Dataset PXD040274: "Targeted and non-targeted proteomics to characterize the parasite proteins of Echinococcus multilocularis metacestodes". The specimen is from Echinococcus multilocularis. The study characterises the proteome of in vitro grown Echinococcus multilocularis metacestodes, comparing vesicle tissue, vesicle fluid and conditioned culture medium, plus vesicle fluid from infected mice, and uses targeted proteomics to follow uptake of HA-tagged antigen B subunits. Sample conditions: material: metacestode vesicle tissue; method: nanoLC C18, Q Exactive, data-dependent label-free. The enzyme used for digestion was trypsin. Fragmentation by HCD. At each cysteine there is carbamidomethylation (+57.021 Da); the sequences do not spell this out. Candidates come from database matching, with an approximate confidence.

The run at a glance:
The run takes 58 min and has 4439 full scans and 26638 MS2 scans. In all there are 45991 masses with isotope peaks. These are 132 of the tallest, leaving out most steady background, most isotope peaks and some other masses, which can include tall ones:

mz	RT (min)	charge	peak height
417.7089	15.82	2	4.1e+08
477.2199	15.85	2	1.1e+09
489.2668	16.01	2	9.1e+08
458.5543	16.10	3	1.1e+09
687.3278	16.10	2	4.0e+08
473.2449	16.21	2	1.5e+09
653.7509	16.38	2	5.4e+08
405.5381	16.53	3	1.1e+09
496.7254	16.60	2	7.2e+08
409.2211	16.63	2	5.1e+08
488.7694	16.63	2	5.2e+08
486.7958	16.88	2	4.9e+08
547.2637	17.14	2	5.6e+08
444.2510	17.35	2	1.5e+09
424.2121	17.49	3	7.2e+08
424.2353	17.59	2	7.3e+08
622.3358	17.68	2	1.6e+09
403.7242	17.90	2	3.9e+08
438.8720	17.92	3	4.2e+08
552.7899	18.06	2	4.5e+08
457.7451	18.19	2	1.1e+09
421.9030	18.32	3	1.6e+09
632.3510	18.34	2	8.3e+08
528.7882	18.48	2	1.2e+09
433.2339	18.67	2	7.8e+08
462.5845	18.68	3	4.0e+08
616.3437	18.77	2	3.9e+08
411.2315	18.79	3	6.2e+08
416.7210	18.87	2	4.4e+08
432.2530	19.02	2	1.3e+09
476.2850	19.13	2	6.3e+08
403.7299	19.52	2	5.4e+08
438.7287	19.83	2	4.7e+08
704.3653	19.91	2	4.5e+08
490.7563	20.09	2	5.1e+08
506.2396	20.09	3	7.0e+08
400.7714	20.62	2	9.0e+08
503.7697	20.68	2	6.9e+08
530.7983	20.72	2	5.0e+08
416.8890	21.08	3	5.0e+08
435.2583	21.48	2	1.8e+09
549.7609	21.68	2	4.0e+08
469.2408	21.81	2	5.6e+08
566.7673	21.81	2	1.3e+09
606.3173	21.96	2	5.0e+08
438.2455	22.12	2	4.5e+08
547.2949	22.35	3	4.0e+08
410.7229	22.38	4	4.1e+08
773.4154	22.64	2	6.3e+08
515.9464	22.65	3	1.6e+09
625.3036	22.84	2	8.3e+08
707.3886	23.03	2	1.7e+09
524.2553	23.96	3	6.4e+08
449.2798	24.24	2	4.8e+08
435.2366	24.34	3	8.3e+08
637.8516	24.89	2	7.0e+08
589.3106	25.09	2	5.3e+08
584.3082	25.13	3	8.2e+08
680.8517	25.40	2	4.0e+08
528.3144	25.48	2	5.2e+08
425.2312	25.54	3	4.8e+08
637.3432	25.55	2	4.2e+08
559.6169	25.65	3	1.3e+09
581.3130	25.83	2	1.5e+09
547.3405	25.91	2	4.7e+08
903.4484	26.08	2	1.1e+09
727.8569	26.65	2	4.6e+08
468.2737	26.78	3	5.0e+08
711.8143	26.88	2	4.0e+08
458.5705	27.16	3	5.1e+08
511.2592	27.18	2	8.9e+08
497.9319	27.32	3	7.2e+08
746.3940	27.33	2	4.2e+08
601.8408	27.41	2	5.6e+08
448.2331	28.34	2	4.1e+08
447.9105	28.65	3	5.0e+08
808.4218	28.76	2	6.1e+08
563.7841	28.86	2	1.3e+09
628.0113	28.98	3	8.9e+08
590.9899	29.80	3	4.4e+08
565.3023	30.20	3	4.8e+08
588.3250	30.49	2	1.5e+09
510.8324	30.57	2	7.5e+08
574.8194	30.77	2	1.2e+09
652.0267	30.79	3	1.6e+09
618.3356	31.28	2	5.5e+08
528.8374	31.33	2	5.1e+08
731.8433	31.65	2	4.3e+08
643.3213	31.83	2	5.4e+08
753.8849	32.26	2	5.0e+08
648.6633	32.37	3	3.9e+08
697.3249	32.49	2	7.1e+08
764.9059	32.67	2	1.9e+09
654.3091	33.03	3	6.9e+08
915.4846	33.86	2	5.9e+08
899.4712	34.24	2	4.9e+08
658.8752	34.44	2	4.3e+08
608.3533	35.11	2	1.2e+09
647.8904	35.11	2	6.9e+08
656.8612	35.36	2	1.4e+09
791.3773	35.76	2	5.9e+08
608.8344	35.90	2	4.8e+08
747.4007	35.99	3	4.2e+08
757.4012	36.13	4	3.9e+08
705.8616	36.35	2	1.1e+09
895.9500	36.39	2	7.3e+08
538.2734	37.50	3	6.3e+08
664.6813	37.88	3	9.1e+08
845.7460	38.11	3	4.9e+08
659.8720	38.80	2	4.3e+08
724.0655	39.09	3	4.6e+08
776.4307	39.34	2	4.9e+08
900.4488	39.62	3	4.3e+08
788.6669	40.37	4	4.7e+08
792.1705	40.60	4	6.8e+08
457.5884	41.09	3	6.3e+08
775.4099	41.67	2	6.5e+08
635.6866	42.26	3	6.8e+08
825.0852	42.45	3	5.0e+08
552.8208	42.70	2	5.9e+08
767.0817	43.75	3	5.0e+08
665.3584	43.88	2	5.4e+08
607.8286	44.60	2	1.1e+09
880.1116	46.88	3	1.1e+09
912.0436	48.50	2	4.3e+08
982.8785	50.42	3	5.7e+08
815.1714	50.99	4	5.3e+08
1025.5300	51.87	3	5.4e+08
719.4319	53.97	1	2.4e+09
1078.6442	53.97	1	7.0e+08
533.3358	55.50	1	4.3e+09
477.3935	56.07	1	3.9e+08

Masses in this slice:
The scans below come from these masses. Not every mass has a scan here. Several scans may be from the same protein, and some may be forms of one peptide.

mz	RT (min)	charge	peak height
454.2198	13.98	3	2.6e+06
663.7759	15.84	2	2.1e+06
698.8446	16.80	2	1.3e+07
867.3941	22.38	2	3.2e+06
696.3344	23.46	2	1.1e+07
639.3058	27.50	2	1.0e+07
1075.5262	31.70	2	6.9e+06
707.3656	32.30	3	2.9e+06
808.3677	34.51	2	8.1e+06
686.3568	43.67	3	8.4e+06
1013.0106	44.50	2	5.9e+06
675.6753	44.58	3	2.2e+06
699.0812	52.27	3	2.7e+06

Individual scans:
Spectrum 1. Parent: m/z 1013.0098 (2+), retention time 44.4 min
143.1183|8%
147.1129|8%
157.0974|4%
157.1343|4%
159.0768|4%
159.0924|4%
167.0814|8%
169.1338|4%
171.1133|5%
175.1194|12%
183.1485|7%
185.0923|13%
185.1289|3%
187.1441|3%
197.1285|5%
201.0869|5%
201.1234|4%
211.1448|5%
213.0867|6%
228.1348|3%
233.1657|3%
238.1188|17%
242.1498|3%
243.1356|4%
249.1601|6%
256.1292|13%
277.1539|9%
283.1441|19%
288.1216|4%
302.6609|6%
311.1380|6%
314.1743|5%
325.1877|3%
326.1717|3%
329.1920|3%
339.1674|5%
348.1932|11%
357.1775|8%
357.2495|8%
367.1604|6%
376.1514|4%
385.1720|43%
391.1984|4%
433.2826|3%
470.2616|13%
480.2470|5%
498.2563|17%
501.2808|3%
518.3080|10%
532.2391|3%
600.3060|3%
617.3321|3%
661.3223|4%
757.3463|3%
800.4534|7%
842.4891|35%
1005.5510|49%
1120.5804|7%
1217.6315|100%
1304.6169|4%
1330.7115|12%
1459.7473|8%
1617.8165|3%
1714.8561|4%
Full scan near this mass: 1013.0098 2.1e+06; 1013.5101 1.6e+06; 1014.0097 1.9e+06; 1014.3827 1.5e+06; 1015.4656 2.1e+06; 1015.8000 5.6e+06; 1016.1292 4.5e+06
Assignments:
143.1183,int GL-CO
157.0974,int PS-CO
159.0768,int SA
167.0814,int PS-H2O
169.1338,int PV-CO
171.1133,int GL
175.1194,y1+
183.1485,int LP-CO
185.0923,int PS
197.1285,int PV
201.0869,int AE
211.1448,int LP
213.0867,int PD
228.1348,int GGL
238.1188,int PSA-H2O
243.1356,int EL
256.1292,int PSA
283.1441,a2+
311.1380,b2+
325.1877,int PGGL
326.1717,int LPD
376.1514,int PDY
385.1720,int PSAE
498.2563,int PSAEL
501.2808,y4-NH3+
518.3080,y4+
600.3060,y11-H2O++
842.4891,y8+
1005.5510,y9+
1120.5804,y10+
1217.6315,y11+
1330.7115,y12+
1459.7473,y13+
1617.8165,y15+
1714.8561,y16+
Suggested sequence: YFPSAELPDYPGGLPVFR
Estimated probability: 99%
Protein: Lamino associated polypeptide 2 emerin (EmuJ_000759500, A0A068Y5H0)

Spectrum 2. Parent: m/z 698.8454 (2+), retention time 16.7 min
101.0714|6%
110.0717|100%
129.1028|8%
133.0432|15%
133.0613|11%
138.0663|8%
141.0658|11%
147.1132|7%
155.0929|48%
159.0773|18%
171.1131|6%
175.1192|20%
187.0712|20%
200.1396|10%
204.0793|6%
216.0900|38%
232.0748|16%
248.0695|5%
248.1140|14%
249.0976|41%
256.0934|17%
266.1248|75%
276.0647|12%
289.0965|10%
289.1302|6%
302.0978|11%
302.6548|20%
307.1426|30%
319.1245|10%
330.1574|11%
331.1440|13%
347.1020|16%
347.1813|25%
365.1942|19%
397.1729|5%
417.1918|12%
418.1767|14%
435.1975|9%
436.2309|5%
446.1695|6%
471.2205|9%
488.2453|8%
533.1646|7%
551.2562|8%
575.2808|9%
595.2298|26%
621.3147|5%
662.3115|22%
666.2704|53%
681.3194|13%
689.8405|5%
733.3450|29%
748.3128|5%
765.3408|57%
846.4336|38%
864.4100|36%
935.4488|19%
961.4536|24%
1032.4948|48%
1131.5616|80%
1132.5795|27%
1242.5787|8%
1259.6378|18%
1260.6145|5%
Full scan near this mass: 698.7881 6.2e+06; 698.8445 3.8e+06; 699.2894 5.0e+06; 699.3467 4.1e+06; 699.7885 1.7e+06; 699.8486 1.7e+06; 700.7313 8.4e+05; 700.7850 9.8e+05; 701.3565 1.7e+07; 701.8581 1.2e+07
Assignments:
101.0714,immonium Q
110.0717,immonium H
141.0658,int AS-H2O
159.0773,int AS
171.1131,int VA
175.1192,y1+
248.1140,b2-H2O+
249.0976,b2-NH3+
266.1248,b2+
347.1813,b3-H2O+
365.1942,b3+
436.2309,b4+
471.2205,y4-NH3+
488.2453,y4+
551.2562,b5+
575.2808,y5+
621.3147,y12-H2O++
662.3115,y6+
689.8405,precursor-H2O++
733.3450,y7+
846.4336,y8+
961.4536,y9+
1032.4948,y10+
1131.5616,y11+
1242.5787,y12-NH3+
1259.6378,y12+
Suggested sequence: HQVADIASSPSER
Estimated probability: 99%
Protein: Lamino associated polypeptide 2 emerin (EmuJ_000759500, A0A068Y5H0)
Apparently also in the isolation window: GEDCAVVACQCK [z=2] - y1+ 147.1132, b2+ 187.0712, b3+ 302.0978, y2+ 307.1426, b5+ 533.1646, y4+ 595.2298, y5+ 666.2704, y6+ 765.3408, y7+ 864.4100, y8+ 935.4488

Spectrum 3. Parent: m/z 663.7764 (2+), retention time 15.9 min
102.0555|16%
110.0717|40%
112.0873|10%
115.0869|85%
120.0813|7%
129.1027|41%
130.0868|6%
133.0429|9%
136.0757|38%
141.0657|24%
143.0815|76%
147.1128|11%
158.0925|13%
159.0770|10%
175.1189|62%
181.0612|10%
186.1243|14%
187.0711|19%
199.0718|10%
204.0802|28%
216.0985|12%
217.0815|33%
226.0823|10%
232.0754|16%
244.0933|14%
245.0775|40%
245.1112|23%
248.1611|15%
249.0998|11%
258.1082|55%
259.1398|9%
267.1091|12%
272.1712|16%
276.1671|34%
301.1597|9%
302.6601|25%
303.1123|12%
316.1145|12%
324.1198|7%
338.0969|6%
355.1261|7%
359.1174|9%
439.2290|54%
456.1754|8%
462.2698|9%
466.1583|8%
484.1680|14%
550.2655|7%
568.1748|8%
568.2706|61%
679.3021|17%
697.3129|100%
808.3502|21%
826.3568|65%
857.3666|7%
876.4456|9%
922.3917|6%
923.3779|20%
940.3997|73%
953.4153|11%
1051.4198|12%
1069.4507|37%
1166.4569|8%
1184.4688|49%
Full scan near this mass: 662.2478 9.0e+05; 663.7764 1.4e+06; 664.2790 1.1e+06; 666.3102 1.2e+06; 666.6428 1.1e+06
Assignments:
102.0555,immonium E
112.0873,immonium R-NH3
115.0869,a2+
136.0757,immonium Y
143.0815,b2+
158.0925,y1-NH3+
159.0770,int AD-CO
175.1189,y1+
187.0711,int AD
216.0985,int EN-CO
217.0815,int DE-CO
226.0823,int EN-H2O
244.0933,int EN
245.0775,int DE
258.1082,b3+
259.1398,y2-NH3+
276.1671,y2+
316.1145,int ADE
359.1174,int DEN
439.2290,y3+
484.1680,b5-NH3+
550.2655,y4-H2O+
568.2706,y4+
679.3021,y5-H2O+
697.3129,y5+
808.3502,y6-H2O+
826.3568,y6+
922.3917,y7-H2O+
923.3779,y7-NH3+
940.3997,y7+
1069.4507,y8+
1166.4569,y9-H2O+
1184.4688,y9+
Suggested sequence: AADENEEEYTR
Estimated probability: 99%
Protein: FCH domain only protein 2 (EmuJ_001098700, A0A068YF84)

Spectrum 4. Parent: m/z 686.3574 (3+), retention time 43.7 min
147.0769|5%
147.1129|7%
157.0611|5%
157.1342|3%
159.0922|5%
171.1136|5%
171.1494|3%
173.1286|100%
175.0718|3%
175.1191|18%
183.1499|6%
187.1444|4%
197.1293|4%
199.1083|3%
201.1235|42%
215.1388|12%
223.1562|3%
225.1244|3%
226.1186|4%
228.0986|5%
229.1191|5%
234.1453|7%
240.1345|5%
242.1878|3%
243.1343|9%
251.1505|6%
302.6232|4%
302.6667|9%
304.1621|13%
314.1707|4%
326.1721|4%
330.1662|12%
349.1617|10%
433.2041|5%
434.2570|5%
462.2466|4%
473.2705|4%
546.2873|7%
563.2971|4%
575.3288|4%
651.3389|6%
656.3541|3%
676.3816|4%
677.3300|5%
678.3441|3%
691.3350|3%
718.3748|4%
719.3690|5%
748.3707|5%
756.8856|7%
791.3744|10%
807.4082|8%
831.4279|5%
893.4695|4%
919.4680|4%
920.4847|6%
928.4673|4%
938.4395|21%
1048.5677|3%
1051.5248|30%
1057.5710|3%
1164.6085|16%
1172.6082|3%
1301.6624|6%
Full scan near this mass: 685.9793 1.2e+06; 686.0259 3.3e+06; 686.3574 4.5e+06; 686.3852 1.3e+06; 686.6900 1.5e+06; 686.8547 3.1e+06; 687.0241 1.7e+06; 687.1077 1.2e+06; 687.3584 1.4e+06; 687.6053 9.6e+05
Assignments:
171.1136,int TP-CO
173.1286,a2+
175.1191,y1+
187.1444,int LT-CO
197.1293,int LT-H2O
199.1083,int TP
201.1235,b2+
215.1388,int LT
223.1562,int HL-CO
225.1244,int LE-H2O
243.1343,int LE
251.1505,int HL
304.1621,y2+
330.1662,b3+
349.1617,int PNH
433.2041,y3+
462.2466,int PNHL
546.2873,y4+
575.3288,int PNHLL
651.3389,y10++
677.3300,y5+
748.3707,y12-NH3++
756.8856,y12++
791.3744,y6+
807.4082,y13++
919.4680,y15-H2O++
928.4673,y15++
938.4395,y7+
1051.5248,y8+
1164.6085,y9+
1301.6624,y10+
Suggested sequence: SLELTPNHLLFNMIEER selected as M+1
Estimated probability: 99%
Protein: FCH domain only protein 2 (EmuJ_001098700, A0A068YF84)

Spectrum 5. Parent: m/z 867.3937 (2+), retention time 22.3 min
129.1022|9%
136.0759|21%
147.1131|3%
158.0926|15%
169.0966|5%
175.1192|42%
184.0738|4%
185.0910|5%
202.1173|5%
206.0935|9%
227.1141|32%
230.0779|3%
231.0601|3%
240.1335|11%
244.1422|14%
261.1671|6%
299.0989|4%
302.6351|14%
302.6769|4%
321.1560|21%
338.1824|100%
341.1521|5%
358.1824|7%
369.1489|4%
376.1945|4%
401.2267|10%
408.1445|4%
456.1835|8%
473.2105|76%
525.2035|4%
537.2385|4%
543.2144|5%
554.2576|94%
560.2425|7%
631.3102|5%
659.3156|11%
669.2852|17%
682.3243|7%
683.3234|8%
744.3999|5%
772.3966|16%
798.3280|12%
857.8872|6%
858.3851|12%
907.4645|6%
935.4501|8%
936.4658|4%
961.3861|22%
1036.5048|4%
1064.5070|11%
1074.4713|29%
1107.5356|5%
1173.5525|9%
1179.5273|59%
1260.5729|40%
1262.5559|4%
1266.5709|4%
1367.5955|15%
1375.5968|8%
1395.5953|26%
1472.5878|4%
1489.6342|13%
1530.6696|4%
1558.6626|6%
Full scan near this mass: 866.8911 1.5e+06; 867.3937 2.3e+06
Assignments:
136.0759,immonium Y
158.0926,y1-NH3+
175.1192,y1+
227.1141,b2-NH3+
230.0779,int ND
244.1422,b2+
321.1560,y2-NH3+
338.1824,y2+
341.1521,b3-NH3+
358.1824,b3+
456.1835,b4-NH3+
473.2105,b4+
537.2385,y4-NH3+
543.2144,b5-NH3+
554.2576,y4+
560.2425,b5+
659.3156,b6+
669.2852,y5+
744.3999,a7+
772.3966,b7+
798.3280,y6+
857.8872,precursor-H2O++
858.3851,precursor-NH3++
907.4645,a8+
935.4501,b8+
961.3861,y7+
1036.5048,a9+
1064.5070,b9+
1074.4713,y8+
1173.5525,y9+
1179.5273,b10+
1260.5729,y10+
1266.5709,b11+
1375.5968,y11+
1395.5953,b12+
1489.6342,y12+
1530.6696,a13+
1558.6626,b13+
Suggested sequence: SRNDSVLYEDSEYR selected as M+1
Estimated probability: 99%
Protein: Lamino associated polypeptide 2 emerin (EmuJ_000759500, A0A068Y5H0)

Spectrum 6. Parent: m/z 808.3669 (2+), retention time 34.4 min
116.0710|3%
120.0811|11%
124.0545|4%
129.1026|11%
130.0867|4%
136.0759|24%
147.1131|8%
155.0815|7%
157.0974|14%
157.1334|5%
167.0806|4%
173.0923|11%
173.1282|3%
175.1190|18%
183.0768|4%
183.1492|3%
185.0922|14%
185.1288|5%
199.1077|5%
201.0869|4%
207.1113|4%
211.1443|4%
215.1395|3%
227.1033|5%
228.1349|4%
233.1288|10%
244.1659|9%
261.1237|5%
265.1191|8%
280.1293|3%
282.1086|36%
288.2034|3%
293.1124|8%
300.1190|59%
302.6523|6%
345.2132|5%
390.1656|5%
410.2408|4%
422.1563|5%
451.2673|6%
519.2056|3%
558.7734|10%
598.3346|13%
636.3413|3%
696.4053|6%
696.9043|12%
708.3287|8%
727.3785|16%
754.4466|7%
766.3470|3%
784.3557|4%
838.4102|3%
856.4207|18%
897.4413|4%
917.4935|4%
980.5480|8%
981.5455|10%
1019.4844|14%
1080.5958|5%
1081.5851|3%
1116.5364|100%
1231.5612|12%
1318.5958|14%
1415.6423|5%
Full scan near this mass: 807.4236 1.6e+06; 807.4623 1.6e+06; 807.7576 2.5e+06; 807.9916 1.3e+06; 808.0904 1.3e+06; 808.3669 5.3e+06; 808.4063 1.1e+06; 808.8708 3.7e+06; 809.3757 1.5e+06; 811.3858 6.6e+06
Assignments:
120.0811,immonium F
136.0759,immonium Y
157.0974,int PS-CO
167.0806,int PS-H2O
173.0923,a2+
175.1190,y1+
183.0768,b2-H2O+
185.0922,int PS
201.0869,b2+
233.1288,int PY-CO
261.1237,int PY
265.1191,int YE-CO
280.1293,b3-H2O+
282.1086,int PSD-H2O
288.2034,y2+
293.1124,int YE
300.1190,int PSD
390.1656,int PYE
422.1563,int YEE
451.2673,y3+
519.2056,int PYEE
558.7734,y8++
598.3346,y4+
708.3287,y11++
727.3785,y5+
838.4102,y6-H2O+
856.4207,y6+
1019.4844,y7+
1116.5364,y8+
1231.5612,y9+
1318.5958,y10+
1415.6423,y11+
Suggested sequence: EAPSDPYEEFYIR
Estimated probability: 99%
Protein: Lamino associated polypeptide 2 emerin (EmuJ_000759500, A0A068Y5H0)

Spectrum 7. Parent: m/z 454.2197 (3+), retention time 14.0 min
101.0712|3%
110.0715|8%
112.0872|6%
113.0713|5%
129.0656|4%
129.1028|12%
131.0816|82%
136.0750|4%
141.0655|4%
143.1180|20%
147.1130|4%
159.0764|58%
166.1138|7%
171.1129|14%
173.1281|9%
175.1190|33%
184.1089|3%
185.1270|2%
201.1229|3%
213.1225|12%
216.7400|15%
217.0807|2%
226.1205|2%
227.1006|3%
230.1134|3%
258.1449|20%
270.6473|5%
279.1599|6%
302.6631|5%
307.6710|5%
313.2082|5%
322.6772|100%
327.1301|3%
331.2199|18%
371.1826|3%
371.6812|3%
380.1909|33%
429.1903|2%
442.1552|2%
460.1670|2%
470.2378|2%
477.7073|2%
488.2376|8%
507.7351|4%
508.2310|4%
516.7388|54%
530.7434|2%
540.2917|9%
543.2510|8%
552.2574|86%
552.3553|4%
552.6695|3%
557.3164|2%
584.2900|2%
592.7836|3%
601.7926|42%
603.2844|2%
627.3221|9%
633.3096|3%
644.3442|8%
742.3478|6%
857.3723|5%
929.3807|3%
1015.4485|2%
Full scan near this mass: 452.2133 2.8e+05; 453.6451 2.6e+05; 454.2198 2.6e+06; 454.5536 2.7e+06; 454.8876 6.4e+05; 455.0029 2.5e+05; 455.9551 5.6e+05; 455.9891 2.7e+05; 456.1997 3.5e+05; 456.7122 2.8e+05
Assignments:
101.0712,int AG-CO
112.0872,immonium R-NH3
129.0656,int AG
131.0816,a2+
141.0655,b2-H2O+
143.1180,int AV-CO
159.0764,b2+
166.1138,y2++
171.1129,int AV
175.1190,y1+
217.0807,int TD
227.1006,int PE
230.1134,int AGT
258.1449,b3+
270.6473,y4-NH3++
279.1599,y4++
313.2082,y2-H2O+
322.6772,y5++
331.2199,y2+
371.1826,y6-H2O++
371.6812,y6-NH3++
380.1909,y6++
429.1903,y7-NH3++
470.2378,int SPER
507.7351,y9-H2O++
508.2310,y9-NH3++
516.7388,y9++
540.2917,y4-NH3+
543.2510,y10-H2O++
552.2574,y10++
557.3164,y4+
592.7836,y11-H2O++
601.7926,y11++
627.3221,y5-NH3+
644.3442,y5+
742.3478,y6-NH3+
857.3723,y7-NH3+
1015.4485,y9-NH3+
Suggested sequence: SAVAGTDDSPERR
Estimated probability: 99%
Protein: Lamino associated polypeptide 2 emerin (EmuJ_000759500, A0A068Y5H0)

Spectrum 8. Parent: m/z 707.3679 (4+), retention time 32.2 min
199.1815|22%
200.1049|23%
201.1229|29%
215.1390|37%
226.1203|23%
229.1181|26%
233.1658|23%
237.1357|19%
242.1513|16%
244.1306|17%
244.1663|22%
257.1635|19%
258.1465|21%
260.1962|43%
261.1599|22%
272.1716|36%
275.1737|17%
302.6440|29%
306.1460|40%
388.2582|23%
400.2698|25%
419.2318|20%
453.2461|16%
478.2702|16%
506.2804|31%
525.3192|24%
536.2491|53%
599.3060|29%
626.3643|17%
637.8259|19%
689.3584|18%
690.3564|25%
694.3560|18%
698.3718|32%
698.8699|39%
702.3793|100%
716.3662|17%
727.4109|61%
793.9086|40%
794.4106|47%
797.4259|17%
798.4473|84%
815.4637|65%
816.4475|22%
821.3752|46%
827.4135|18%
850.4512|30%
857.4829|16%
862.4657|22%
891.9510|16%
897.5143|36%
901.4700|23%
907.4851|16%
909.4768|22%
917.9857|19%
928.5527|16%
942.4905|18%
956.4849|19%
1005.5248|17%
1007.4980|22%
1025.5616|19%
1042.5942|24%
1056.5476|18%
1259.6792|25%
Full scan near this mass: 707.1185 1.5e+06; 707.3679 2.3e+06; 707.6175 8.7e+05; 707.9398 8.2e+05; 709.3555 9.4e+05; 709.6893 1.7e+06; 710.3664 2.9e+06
Assignments:
215.1390,b2+
257.1635,y2-H2O+
258.1465,y2-NH3+
275.1737,y2+
388.2582,y3+
453.2461,int TTHL
525.3192,y4+
626.3643,y5+
690.3564,y12-NH3++
698.8699,y12++
727.4109,y6+
798.4473,y7+
827.4135,b15++
862.4657,y15++
891.9510,b16-H2O++
897.5143,y8+
917.9857,y16-NH3++
942.4905,precursor+++
956.4849,b9-H2O+
1005.5248,y18++
1025.5616,y9+
1259.6792,y11+
Suggested sequence: TLKENETGTQEVVHSFQVATTHLQK selected as M+1
Estimated probability: 99%
Protein: FCH domain only protein 2 (EmuJ_001098700, A0A068YF84)

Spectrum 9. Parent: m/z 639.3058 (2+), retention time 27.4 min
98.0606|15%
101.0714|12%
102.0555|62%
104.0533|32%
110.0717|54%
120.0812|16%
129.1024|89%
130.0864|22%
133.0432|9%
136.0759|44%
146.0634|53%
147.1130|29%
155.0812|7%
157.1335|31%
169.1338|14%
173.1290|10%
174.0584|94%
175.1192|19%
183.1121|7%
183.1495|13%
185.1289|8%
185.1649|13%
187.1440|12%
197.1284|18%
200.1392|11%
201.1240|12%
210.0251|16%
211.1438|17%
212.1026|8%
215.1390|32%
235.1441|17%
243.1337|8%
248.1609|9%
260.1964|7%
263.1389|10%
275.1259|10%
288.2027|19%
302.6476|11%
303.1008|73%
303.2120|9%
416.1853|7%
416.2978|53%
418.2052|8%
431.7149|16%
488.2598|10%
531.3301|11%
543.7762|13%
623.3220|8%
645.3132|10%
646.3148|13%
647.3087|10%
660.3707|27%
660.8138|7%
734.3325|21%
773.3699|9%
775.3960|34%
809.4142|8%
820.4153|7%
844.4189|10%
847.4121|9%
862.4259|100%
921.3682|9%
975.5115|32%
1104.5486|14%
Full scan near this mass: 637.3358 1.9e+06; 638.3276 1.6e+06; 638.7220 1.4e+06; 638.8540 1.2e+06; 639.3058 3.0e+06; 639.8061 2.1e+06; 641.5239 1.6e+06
Assignments:
102.0555,immonium E
104.0533,immonium M
129.1024,y1-H2O+
130.0864,y1-NH3+
146.0634,a1+
147.1130,y1+
173.1290,int LS-CO
174.0584,b1+
183.1121,int LS-H2O
201.1240,int LS
215.1390,int EL-CO
243.1337,int EL
303.1008,b2+
303.2120,y2+
416.1853,b3+
416.2978,y3+
431.7149,y7++
488.2598,y8++
531.3301,y4+
543.7762,y9-H2O++
660.3707,y5+
775.3960,y6+
844.4189,y7-H2O+
862.4259,y7+
975.5115,y8+
1104.5486,y9+
Suggested sequence: [Acetyl]-MELSDEDLRK
Estimated probability: 99%
Protein: Lamino associated polypeptide 2 emerin (EmuJ_000759500, A0A068Y5H0)

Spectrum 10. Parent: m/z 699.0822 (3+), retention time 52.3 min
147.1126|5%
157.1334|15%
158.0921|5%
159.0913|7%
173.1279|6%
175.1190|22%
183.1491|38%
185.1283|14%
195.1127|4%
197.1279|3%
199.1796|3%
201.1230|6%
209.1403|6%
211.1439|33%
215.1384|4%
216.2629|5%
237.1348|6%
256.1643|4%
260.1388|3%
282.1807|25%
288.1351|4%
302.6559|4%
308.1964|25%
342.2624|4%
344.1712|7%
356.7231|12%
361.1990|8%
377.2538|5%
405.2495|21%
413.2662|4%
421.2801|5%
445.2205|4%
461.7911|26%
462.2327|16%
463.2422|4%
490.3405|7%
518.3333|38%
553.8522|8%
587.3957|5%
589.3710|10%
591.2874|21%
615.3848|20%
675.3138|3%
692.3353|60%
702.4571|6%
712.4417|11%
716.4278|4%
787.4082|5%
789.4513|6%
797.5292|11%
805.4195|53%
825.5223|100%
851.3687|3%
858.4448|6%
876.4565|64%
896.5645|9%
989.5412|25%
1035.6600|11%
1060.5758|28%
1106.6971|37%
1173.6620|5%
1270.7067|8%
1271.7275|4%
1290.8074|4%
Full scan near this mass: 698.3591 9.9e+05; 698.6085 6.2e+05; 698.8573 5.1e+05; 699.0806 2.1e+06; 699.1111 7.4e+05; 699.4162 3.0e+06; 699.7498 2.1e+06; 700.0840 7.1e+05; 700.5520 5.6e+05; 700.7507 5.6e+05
Assignments:
157.1334,int IA-CO
158.0921,y1-NH3+
159.0913,immonium W
175.1190,y1+
183.1491,a2+
185.1283,int IA
195.1127,int PP
197.1279,int LT-H2O
211.1439,b2+
215.1384,int LT
256.1643,int AIA
260.1388,int TW-CO
282.1807,int PIA
288.1351,int TW
308.1964,b3+
344.1712,y2-NH3+
361.1990,y2+
377.2538,a4+
405.2495,b4+
421.2801,int IPPL
445.2205,y3-NH3+
490.3405,a5+
518.3333,b5+
589.3710,int PPLPIA
591.2874,y4+
615.3848,b6+
675.3138,y5-NH3+
692.3353,y5+
712.4417,b7+
787.4082,y6-H2O+
789.4513,y14++
797.5292,a8+
805.4195,y6+
825.5223,b8+
858.4448,y7-H2O+
876.4565,y7+
989.5412,y8+
1035.6600,b10+
1060.5758,y9+
1106.6971,b11+
1173.6620,y10+
1270.7067,y11+
1290.8074,b13+
Suggested sequence: LPPPIPPLPIAIALTETWR
Estimated probability: 80%
Protein: FCH domain only protein 2 (EmuJ_001098700, A0A068YF84), if the peptide is right

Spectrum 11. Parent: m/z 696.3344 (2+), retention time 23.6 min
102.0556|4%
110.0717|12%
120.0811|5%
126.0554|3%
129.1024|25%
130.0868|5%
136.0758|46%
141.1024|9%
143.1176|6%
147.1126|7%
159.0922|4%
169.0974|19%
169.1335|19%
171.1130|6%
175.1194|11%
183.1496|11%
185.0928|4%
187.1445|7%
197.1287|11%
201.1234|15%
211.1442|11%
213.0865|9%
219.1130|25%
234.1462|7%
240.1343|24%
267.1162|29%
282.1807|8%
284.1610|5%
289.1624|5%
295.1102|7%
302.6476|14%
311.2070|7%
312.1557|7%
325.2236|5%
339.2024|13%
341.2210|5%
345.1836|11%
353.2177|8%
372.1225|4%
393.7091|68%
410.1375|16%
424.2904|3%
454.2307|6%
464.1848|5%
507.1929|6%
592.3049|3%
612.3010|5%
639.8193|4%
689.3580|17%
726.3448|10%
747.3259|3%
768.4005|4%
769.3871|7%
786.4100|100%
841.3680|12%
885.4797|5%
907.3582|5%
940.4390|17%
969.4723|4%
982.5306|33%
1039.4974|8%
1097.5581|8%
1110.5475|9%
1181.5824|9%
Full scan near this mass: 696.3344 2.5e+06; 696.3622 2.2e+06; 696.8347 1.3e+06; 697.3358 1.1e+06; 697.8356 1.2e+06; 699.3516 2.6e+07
Assignments:
136.0758,immonium Y
141.1024,int PA-CO
169.0974,int PA
169.1335,int PV-CO
175.1194,y1+
185.0928,int DP-CO
197.1287,int PV
213.0865,int DP
267.1162,a2+
295.1102,b2+
312.1557,int DPV
345.1836,y7++
393.7091,y8++
410.1375,b3+
507.1929,b4+
592.3049,y6+
689.3580,y7+
768.4005,y8-H2O+
769.3871,y8-NH3+
786.4100,y8+
885.4797,y9+
982.5306,y10+
1097.5581,y11+
Suggested sequence: YMDPVPPATGSTR
Estimated probability: 99%
Protein: Lamino associated polypeptide 2 emerin (EmuJ_000759500, A0A068Y5H0)
Apparently also in the isolation window: LPAAVVDNGTGYSK [z=2] - y1+ 147.1126, b2+ 211.1442, y2+ 234.1462, b3+ 282.1807, b4+ 353.2177, y4+ 454.2307, y6+ 612.3010, y7+ 726.3448, y8+ 841.3680, y9+ 940.4390, y11+ 1110.5475, y12+ 1181.5824

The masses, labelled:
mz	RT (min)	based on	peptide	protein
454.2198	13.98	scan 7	SAVAGTDDSPERR	Lamino associated polypeptide 2 emerin (A0A068Y5H0)
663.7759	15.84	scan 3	AADENEEEYTR	FCH domain only protein 2 (A0A068YF84)
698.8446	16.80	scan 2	HQVADIASSPSER	Lamino associated polypeptide 2 emerin (A0A068Y5H0)
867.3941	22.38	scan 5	SRNDSVLYEDSEYR selected as M+1	Lamino associated polypeptide 2 emerin (A0A068Y5H0)
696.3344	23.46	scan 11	YMDPVPPATGSTR	Lamino associated polypeptide 2 emerin (A0A068Y5H0)
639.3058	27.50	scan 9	[Acetyl]-MELSDEDLRK	Lamino associated polypeptide 2 emerin (A0A068Y5H0)
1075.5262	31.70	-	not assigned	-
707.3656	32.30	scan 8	TLKENETGTQEVVHSFQVATTHLQK selected as M+1	FCH domain only protein 2 (A0A068YF84)
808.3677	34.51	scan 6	EAPSDPYEEFYIR	Lamino associated polypeptide 2 emerin (A0A068Y5H0)
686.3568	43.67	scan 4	SLELTPNHLLFNMIEER selected as M+1	FCH domain only protein 2 (A0A068YF84)
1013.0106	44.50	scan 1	YFPSAELPDYPGGLPVFR	Lamino associated polypeptide 2 emerin (A0A068Y5H0)
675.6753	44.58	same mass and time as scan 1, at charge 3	YFPSAELPDYPGGLPVFR	Lamino associated polypeptide 2 emerin (A0A068Y5H0)
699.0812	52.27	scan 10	LPPPIPPLPIAIALTETWR (uncertain)	FCH domain only protein 2 (A0A068YF84), if the peptide is right

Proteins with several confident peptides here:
- Scans 1, 2, 5, 6, 7, 9 and 11: 7 peptides of Lamino associated polypeptide 2 emerin (EmuJ_000759500, A0A068Y5H0). These scans cover residues 1-10, 15-27, 54-66, 103-115, 123-136, 139-156 and 167-179 of its 322 residues.
- Scans 3, 4 and 8: 3 peptides of FCH domain only protein 2 (EmuJ_001098700, A0A068YF84). These scans cover residues 115-139, 245-261 and 820-830 of its 1044 residues. Scan 10 may belong here too.